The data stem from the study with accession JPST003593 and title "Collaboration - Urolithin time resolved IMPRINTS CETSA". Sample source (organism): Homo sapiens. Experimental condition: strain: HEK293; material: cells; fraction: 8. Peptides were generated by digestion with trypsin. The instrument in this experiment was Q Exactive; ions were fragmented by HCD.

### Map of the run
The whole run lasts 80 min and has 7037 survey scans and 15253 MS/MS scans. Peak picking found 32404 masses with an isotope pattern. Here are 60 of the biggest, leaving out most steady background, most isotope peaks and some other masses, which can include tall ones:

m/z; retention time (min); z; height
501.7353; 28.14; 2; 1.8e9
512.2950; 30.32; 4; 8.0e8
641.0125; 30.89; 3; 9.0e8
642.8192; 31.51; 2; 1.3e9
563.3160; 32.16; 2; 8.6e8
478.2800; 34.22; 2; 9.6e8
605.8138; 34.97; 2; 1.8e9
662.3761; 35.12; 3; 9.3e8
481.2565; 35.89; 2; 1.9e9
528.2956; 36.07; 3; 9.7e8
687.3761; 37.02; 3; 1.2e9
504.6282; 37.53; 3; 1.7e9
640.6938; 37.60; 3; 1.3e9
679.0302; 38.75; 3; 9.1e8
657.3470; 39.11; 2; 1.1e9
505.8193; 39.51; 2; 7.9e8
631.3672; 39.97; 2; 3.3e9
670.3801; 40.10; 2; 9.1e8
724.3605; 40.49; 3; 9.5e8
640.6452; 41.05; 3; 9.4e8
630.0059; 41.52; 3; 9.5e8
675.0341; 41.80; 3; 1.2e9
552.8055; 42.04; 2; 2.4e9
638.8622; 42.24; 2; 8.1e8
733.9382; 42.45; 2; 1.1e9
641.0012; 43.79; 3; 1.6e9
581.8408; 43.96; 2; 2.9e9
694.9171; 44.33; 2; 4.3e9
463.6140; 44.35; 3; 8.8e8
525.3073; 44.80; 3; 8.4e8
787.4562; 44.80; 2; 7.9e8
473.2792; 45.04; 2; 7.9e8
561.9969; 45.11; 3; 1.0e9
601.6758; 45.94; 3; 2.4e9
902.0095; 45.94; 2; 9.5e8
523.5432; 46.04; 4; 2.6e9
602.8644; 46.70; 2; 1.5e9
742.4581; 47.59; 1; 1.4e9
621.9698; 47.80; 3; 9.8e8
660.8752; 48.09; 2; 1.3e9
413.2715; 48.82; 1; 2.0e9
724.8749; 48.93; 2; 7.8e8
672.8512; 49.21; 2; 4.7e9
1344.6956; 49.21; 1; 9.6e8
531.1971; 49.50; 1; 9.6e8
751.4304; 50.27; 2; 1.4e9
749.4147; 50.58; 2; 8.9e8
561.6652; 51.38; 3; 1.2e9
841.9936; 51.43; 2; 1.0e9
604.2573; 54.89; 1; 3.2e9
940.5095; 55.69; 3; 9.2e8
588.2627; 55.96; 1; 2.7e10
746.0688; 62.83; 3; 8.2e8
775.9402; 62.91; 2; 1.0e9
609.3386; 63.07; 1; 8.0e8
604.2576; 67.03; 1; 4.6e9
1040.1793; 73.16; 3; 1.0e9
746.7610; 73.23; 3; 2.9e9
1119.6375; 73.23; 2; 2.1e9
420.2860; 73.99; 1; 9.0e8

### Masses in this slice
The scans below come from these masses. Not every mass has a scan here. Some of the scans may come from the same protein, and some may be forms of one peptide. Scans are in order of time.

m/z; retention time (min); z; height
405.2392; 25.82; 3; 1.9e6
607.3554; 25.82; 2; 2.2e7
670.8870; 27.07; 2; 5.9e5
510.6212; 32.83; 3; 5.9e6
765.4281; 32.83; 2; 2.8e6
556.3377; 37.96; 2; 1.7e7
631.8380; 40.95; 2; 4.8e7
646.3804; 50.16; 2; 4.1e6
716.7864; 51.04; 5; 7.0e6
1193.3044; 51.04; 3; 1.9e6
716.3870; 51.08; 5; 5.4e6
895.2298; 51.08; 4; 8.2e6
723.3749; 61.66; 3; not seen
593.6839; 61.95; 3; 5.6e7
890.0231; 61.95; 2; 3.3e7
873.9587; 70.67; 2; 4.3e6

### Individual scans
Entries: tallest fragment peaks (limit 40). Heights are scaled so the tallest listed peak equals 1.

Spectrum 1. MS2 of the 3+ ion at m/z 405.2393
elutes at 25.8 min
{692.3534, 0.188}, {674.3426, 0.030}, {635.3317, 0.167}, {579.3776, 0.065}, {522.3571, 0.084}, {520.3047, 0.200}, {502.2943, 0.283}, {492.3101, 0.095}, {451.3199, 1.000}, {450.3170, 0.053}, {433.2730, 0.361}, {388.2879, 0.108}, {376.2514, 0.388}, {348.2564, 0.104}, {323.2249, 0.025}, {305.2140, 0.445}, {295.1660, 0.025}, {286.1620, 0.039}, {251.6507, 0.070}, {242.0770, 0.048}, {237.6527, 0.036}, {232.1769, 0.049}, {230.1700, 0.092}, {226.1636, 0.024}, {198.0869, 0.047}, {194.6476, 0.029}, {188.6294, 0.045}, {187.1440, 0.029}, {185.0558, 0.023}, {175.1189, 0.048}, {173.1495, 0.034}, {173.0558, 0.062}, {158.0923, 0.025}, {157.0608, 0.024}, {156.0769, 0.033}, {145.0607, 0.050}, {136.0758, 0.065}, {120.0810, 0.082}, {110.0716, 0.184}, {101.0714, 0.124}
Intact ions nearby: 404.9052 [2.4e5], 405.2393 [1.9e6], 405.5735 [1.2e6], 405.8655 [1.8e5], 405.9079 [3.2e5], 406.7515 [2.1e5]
ID: [TMTpro]-AGSDGAK[TMTpro] (very strong, 98%)
From: Chloride intracellular channel protein 1 (CLIC1, O00299)
Interpreted peaks:
451.3199 y1+
226.1636 y1++
522.3571 y2+
579.3776 y3+
376.2514 b1+
433.2730 b2+
520.3047 b3+
635.3317 b4+
692.3534 b5+
502.2943 b3-H2O+
674.3426 b5-H2O+
348.2564 a1+
492.3101 a3+
145.0607 int. GS
173.0558 int. DG
305.2140 whole tag

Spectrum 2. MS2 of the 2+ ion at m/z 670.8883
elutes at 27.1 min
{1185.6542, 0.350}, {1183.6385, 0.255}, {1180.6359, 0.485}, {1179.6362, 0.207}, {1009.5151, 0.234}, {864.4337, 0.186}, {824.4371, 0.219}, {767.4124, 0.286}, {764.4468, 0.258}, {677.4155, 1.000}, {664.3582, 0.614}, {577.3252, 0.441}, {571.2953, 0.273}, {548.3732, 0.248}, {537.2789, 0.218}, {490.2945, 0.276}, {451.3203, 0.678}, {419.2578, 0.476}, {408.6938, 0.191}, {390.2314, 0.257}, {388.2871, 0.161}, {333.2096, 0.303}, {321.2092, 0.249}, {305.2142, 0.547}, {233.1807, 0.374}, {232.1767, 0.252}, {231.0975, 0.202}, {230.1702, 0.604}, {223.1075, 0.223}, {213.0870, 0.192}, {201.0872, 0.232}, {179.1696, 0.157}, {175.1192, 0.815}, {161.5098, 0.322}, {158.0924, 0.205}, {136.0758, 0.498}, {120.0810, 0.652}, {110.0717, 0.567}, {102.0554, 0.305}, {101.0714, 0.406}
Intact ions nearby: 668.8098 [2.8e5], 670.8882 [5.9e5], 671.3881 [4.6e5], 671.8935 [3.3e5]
ID: [TMTpro]-NASSPEK[TMTpro] (moderate, 80%); else none of these (very weak, 20%)
From: Targeting protein for Xklp2 (TPX2, Q9ULW0), if the peptide is right
Interpreted peaks:
451.3203 y1+
677.4155 y3+
764.4468 y4+
419.2578 b1+
490.2945 b2+
577.3252 b3+
664.3582 b4+
102.0554 Imm-E
305.2142 whole tag

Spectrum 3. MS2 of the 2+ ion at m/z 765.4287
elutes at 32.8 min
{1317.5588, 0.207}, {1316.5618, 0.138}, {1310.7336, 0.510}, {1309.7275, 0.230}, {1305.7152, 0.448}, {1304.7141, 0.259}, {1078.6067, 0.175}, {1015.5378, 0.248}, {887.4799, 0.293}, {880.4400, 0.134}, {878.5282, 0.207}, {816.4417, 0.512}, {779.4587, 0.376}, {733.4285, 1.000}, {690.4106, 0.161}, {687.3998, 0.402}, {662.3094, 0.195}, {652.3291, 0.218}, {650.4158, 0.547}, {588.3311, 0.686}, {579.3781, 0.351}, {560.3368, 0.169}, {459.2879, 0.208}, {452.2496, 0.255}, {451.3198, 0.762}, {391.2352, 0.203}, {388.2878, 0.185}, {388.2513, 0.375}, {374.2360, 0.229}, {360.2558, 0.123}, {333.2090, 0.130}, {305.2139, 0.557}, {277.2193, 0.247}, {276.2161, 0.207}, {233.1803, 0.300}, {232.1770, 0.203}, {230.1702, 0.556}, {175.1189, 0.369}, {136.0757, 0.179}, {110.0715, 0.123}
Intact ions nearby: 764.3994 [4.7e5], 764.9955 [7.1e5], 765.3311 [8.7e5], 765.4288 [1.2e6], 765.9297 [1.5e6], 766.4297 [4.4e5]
ID: [TMTpro]-M[Oxidation]AEVEAQK[TMTpro] (very strong, 99%)
From: Targeting protein for Xklp2 (TPX2, Q9ULW0)
Interpreted peaks:
451.3198 y1+
579.3781 y2+
650.4158 y3+
779.4587 y4+
878.5282 y5+
1078.6067 y7+
452.2496 b1+
652.3291 b3+
880.4400 b5+
459.2879 b2-CH4SO+
588.3311 b3-CH4SO+
687.3998 b4-CH4SO+
816.4417 b5-CH4SO+
887.4799 b6-CH4SO+
1015.5378 b7-CH4SO+
733.4285 precursor-CH4SO++
305.2139 whole tag

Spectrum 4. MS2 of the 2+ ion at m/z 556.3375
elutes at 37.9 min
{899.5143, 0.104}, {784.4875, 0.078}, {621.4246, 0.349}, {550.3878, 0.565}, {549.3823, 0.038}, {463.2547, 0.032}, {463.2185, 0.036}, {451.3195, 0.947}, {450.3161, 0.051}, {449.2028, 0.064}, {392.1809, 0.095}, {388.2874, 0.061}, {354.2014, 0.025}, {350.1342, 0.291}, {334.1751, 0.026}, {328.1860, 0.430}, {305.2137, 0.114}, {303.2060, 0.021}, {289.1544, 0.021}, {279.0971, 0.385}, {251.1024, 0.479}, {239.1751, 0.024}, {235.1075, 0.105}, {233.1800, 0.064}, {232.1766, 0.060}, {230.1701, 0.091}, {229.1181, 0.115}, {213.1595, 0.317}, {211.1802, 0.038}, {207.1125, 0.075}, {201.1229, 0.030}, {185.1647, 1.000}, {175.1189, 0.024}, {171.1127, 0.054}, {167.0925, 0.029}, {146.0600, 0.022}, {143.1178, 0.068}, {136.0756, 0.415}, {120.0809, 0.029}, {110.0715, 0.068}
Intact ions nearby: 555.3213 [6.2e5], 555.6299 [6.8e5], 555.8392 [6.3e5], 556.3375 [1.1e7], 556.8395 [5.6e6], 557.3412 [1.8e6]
ID: VIDYAVK[TMTpro] (very strong, 98%)
From: Electron transfer flavoprotein subunit beta (ETFB, P38117)
Interpreted peaks:
451.3195 y1+
550.3878 y2+
621.4246 y3+
784.4875 y4+
899.5143 y5+
213.1595 b2+
328.1860 b3+
185.1647 a2+
143.1178 int. AV-CO
171.1127 int. AV
201.1229 int. ID-CO
207.1125 int. YA-CO
229.1181 int. ID
235.1075 int. YA
251.1024 int. DY-CO
279.0971 int. DY
334.1751 int. YAV
350.1342 int. DYA
392.1809 int. IDY
449.2028 int. DYAV
463.2185 int. IDYA
136.0756 Imm-Y
305.2137 whole tag

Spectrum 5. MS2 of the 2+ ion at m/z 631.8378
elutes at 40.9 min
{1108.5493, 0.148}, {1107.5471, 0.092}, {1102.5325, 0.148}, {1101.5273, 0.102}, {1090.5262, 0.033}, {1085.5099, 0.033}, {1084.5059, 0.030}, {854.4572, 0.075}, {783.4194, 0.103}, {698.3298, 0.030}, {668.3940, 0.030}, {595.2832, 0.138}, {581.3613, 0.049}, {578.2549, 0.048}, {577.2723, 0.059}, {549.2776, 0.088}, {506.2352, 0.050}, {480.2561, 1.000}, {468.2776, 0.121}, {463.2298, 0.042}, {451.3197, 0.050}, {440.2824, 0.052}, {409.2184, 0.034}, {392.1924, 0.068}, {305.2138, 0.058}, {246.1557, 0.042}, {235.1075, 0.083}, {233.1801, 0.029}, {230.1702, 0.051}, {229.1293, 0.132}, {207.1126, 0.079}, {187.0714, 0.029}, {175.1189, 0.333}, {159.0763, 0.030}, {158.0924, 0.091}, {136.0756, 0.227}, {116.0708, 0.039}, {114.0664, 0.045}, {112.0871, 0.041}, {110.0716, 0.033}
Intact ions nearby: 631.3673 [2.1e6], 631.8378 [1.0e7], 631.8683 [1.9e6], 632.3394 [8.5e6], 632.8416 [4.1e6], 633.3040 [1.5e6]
ID: [TMTpro]-YLSN[Deamidated]AYAR (very strong, 99%)
From: Chloride intracellular channel protein 1 (CLIC1, O00299)
Interpreted peaks:
175.1189 y1+
246.1557 y2+
409.2184 y3+
480.2561 y4+
595.2832 y5+
468.2776 b1+
581.3613 b2+
668.3940 b3+
783.4194 b4+
854.4572 b5+
158.0924 y1-NH3+
229.1293 y2-NH3+
392.1924 y3-NH3+
463.2298 y4-NH3+
578.2549 y5-NH3+
440.2824 a1+
159.0763 int. N[Deamidated]A-CO
187.0714 int. N[Deamidated]A
207.1126 int. AY-CO
235.1075 int. AY
112.0871 Imm-R-NH3
136.0756 Imm-Y
305.2138 whole tag

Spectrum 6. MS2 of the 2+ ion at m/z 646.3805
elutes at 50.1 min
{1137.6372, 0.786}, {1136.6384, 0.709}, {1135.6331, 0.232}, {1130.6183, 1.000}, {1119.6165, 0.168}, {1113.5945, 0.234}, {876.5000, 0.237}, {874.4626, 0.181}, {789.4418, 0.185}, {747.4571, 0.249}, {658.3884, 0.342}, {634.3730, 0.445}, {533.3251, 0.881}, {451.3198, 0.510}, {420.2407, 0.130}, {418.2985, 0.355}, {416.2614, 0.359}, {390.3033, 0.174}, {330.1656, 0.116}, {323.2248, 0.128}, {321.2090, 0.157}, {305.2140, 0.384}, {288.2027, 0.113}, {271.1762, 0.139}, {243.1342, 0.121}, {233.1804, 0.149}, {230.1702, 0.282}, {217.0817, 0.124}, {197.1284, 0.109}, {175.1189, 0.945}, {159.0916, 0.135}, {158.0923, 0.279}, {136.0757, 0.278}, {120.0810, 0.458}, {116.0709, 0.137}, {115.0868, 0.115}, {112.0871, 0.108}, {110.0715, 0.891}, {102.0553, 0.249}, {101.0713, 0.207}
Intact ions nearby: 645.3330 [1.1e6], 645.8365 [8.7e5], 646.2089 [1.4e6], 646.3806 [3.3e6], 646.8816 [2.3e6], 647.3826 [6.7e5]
ID: [TMTpro]-LSELEQLR (very strong, 99%)
From: Runt-related transcription factor 1 (RUNX1, Q01196)
Interpreted peaks:
175.1189 y1+
288.2027 y2+
416.2614 y3+
658.3884 y5+
874.4626 y7+
418.2985 b1+
634.3730 b3+
747.4571 b4+
876.5000 b5+
158.0923 y1-NH3+
271.1762 y2-NH3+
390.3033 a1+
330.1656 int. SEL
101.0713 Imm-Q
102.0553 Imm-E
112.0871 Imm-R-NH3
305.2140 whole tag

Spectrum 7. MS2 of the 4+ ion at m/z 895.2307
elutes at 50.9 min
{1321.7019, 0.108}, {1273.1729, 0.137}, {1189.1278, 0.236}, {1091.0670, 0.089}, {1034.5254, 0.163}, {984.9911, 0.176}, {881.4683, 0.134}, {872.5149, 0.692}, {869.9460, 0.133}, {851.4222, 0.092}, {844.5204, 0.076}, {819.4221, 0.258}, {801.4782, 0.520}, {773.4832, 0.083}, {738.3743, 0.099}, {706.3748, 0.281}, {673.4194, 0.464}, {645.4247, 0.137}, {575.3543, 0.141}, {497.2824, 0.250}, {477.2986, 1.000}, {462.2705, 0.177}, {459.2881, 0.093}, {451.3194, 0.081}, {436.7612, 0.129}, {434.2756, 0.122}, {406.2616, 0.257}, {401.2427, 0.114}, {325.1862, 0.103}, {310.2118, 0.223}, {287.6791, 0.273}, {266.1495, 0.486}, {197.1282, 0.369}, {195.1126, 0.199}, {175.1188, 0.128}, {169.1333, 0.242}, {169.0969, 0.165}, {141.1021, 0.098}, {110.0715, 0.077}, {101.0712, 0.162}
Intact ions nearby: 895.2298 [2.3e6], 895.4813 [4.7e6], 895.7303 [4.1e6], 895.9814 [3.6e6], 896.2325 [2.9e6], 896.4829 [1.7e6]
ID: [TMTpro]-TAPVQAPPAPVIVTETPEPAM[Oxidation]TSGVYRPPGAR (strong, 90%)
From: Protein CDV3 homolog (CDV3, Q9UKY7)
Interpreted peaks:
175.1188 y1+
497.2824 y5+
738.3743 y14++
851.4222 y16++
406.2616 b1+
477.2986 b2+
673.4194 b4+
801.4782 b5+
872.5149 b6+
706.3748 y14-CH4SO++
819.4221 y16-CH4SO++
459.2881 b2-H2O+
645.4247 a4+
773.4832 a5+
844.5204 a6+
141.1021 int. AP-CO
169.0969 int. AP
169.1333 int. PV-CO
195.1126 int. PP
197.1282 int. PV
266.1495 int. APP
310.2118 int. PVI
325.1862 int. PVQ
462.2705 int. PPAPV
575.3543 int. PPAPVI
101.0712 Imm-Q

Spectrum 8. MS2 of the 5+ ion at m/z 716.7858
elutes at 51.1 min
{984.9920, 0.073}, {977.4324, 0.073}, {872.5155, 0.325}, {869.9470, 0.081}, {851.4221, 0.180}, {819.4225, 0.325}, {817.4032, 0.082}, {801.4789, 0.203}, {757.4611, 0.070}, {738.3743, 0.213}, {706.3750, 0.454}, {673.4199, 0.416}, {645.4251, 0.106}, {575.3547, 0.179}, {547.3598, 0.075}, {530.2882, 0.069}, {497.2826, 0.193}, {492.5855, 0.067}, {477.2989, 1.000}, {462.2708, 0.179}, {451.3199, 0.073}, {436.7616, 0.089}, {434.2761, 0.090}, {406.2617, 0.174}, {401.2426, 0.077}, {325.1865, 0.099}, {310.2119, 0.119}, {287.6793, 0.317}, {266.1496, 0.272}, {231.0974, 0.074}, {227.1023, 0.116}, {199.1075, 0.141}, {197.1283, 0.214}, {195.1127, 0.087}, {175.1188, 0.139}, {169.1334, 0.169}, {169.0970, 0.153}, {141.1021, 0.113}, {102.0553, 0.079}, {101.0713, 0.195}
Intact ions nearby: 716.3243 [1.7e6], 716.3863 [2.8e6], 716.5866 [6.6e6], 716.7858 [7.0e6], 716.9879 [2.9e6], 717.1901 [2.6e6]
ID: [TMTpro]-TAPVQAPPAPVIVTETPEPAM[Oxidation]TSGVYRPPGAR as its M+2 isotope (strong, 90%)
From: Protein CDV3 homolog (CDV3, Q9UKY7)
Interpreted peaks:
175.1188 y1+
497.2826 y5+
530.2882 y10++
738.3743 y14++
492.5855 y14+++
851.4221 y16++
406.2617 b1+
477.2989 b2+
673.4199 b4+
801.4789 b5+
872.5155 b6+
706.3750 y14-CH4SO++
819.4225 y16-CH4SO++
645.4251 a4+
141.1021 int. AP-CO
169.0970 int. AP
169.1334 int. PV-CO
195.1127 int. PP
197.1283 int. PV
199.1075 int. TP
227.1023 int. PE
231.0974 int. TE
266.1496 int. APP
310.2119 int. PVI
325.1865 int. PVQ
462.2708 int. PPAPV
575.3547 int. PPAPVI
101.0713 Imm-Q
102.0553 Imm-E

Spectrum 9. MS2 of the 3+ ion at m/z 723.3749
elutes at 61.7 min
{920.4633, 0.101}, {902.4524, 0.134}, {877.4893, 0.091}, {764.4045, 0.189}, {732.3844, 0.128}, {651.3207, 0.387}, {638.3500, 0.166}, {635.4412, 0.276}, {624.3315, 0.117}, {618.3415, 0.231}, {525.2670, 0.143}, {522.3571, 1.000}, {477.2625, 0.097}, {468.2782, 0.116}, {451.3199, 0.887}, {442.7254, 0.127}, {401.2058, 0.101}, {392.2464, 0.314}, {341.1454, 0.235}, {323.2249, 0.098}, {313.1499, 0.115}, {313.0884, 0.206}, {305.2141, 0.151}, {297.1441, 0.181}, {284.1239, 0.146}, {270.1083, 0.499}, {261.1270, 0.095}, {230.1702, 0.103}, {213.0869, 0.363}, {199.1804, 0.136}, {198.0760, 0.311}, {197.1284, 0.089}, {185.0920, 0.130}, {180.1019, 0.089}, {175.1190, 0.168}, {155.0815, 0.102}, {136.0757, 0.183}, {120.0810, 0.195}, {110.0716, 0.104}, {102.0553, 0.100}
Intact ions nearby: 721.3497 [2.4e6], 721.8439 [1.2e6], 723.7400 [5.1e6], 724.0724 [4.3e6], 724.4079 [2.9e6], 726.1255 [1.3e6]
ID: [TMTpro]-SPENSTLEEILGQYQR (very strong, 99%)
From: Serologically defined colon cancer antigen 8 (SDCCAG8, Q86SQ7)
Interpreted peaks:
175.1190 y1+
651.3207 y5+
764.4045 y6+
877.4893 y7+
392.2464 b1+
618.3415 b3+
732.3844 b4+
920.4633 b6+
902.4524 b6-H2O+
341.1454 int. PEN
102.0553 Imm-E
136.0757 Imm-Y
305.2141 whole tag

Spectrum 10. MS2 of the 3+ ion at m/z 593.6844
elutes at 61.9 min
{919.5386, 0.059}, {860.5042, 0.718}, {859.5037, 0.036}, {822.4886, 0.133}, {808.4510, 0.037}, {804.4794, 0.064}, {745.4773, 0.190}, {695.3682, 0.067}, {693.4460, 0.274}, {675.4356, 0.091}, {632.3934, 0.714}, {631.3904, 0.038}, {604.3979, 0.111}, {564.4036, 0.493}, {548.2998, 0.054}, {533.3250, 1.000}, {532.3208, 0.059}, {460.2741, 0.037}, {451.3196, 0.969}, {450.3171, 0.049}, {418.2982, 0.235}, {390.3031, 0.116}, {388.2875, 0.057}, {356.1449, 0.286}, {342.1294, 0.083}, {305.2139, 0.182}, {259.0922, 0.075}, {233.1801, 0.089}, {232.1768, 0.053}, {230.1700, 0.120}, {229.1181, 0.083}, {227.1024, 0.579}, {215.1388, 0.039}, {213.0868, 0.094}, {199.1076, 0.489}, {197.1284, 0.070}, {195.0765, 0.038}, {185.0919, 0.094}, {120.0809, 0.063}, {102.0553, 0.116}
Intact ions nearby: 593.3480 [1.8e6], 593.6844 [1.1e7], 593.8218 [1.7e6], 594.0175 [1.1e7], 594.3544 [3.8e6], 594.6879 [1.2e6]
ID: [TMTpro]-IDVLDPEELK[TMTpro] (very strong, 99%)
From: Protein PBDC1 (PBDC1, Q9BVG4)
Interpreted peaks:
451.3196 y1+
564.4036 y2+
693.4460 y3+
822.4886 y4+
919.5386 y5+
460.2741 y5++
418.2982 b1+
533.3250 b2+
632.3934 b3+
745.4773 b4+
860.5042 b5+
675.4356 y3-H2O+
804.4794 y4-H2O+
390.3031 a1+
604.3979 a3+
185.0919 int. DP-CO
199.1076 int. PE-CO
213.0868 int. DP
227.1024 int. PE
229.1181 int. LD
259.0922 int. EE
342.1294 int. DPE
356.1449 int. PEE
102.0553 Imm-E
305.2139 whole tag

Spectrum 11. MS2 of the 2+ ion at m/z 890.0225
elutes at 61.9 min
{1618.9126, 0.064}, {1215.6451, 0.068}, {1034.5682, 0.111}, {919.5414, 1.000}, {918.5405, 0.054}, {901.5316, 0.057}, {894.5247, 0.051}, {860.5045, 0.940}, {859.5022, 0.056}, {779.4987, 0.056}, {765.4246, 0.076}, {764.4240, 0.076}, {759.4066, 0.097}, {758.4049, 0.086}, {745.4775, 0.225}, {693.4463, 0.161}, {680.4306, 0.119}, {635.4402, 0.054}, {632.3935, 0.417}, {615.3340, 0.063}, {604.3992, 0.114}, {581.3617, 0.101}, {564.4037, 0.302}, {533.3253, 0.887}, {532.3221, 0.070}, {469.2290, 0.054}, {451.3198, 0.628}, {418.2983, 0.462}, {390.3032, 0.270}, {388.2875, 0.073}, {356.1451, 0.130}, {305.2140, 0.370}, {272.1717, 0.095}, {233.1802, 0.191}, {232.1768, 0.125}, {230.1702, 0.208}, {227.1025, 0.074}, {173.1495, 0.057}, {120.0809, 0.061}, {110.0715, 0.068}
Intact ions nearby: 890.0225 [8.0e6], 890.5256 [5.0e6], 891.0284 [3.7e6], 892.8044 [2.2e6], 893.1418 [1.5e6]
The same neutral mass as scan 10, in a different charge state and at about the same time. Shared peaks include that scan's b2+, b3+, b4+, b5+, y1+, y2+, y3+ and y5+.
ID: [TMTpro]-IDVLDPEELK[TMTpro] (very strong, 99%)
From: Protein PBDC1 (PBDC1, Q9BVG4)
Interpreted peaks:
451.3198 y1+
564.4037 y2+
693.4463 y3+
919.5414 y5+
1034.5682 y6+
418.2983 b1+
533.3253 b2+
632.3935 b3+
745.4775 b4+
860.5045 b5+
1215.6451 b8+
901.5316 y5-H2O+
390.3032 a1+
604.3992 a3+
227.1025 int. PE
356.1451 int. PEE
469.2290 int. PEEL
305.2140 whole tag

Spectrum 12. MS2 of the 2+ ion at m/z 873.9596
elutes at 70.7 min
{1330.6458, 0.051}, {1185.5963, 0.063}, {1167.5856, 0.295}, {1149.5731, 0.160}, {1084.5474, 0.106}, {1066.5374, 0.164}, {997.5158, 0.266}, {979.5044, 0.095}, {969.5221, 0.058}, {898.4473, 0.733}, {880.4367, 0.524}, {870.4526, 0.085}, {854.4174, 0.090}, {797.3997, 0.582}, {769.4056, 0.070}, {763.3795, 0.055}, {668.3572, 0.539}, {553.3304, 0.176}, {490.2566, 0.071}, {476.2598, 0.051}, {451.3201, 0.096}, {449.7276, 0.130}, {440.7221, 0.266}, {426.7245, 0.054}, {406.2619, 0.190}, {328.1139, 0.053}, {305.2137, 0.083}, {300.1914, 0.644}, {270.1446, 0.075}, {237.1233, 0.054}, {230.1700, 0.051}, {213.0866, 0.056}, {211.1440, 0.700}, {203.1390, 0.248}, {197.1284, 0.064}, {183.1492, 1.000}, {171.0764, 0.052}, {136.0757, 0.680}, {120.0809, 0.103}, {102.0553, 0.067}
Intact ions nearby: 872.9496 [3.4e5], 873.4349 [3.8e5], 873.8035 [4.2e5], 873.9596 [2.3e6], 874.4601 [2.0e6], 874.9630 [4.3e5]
ID: [TMTpro]-TFDETVSTYVPLA (very strong, 99%)
From: Targeting protein for Xklp2 (TPX2, Q9ULW0)
Interpreted peaks:
203.1390 y2+
300.1914 y3+
406.2619 b1+
553.3304 b2+
668.3572 b3+
797.3997 b4+
898.4473 b5+
997.5158 b6+
1084.5474 b7+
1185.5963 b8+
880.4367 b5-H2O+
979.5044 b6-H2O+
1066.5374 b7-H2O+
1167.5856 b8-H2O+
1330.6458 b9-H2O+
769.4056 a4+
870.4526 a5+
969.5221 a6+
183.1492 int. PL-CO
197.1284 int. VP
211.1440 int. PL
102.0553 Imm-E
120.0809 Imm-F
136.0757 Imm-Y
305.2137 whole tag

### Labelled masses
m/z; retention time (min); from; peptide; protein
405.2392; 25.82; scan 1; [TMTpro]-AGSDGAK[TMTpro]; CLIC1
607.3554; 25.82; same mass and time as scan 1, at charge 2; [TMTpro]-AGSDGAK[TMTpro]; CLIC1
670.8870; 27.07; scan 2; [TMTpro]-NASSPEK[TMTpro] (uncertain); TPX2, if the peptide is right
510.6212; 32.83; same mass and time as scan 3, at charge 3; [TMTpro]-M[Oxidation]AEVEAQK[TMTpro]; TPX2
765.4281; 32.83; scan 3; [TMTpro]-M[Oxidation]AEVEAQK[TMTpro]; TPX2
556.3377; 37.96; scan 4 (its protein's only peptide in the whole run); VIDYAVK[TMTpro]; ETFB (rests on one peptide)
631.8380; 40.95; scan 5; [TMTpro]-YLSN[Deamidated]AYAR; CLIC1
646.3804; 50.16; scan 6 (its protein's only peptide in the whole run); [TMTpro]-LSELEQLR; RUNX1 (rests on one peptide)
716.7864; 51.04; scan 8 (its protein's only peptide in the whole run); [TMTpro]-TAPVQAPPAPVIVTETPEPAM[Oxidation]TSGVYRPPGAR as its M+2 isotope; CDV3 (rests on one peptide)
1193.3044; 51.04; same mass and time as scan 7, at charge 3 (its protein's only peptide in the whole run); [TMTpro]-TAPVQAPPAPVIVTETPEPAM[Oxidation]TSGVYRPPGAR; CDV3 (rests on one peptide)
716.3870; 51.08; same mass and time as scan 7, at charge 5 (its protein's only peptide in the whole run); [TMTpro]-TAPVQAPPAPVIVTETPEPAM[Oxidation]TSGVYRPPGAR; CDV3 (rests on one peptide)
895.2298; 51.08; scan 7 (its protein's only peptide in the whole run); [TMTpro]-TAPVQAPPAPVIVTETPEPAM[Oxidation]TSGVYRPPGAR; CDV3 (rests on one peptide)
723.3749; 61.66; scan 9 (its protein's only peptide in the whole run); [TMTpro]-SPENSTLEEILGQYQR; SDCCAG8 (rests on one peptide)
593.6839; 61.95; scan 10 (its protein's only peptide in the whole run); [TMTpro]-IDVLDPEELK[TMTpro]; PBDC1 (rests on one peptide)
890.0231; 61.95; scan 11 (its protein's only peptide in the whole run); [TMTpro]-IDVLDPEELK[TMTpro]; PBDC1 (rests on one peptide)
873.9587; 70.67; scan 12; [TMTpro]-TFDETVSTYVPLA; TPX2

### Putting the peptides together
- Scans 1 and 5: 2 peptides of Chloride intracellular channel protein 1 (CLIC1, O00299). These scans cover residues 14-20 and 209-216 of its 241 residues.
- Scans 3 and 12: 2 peptides of Targeting protein for Xklp2 (TPX2, Q9ULW0). These scans cover residues 316-328 and 678-685 of its 747 residues. Scan 2 may belong here too.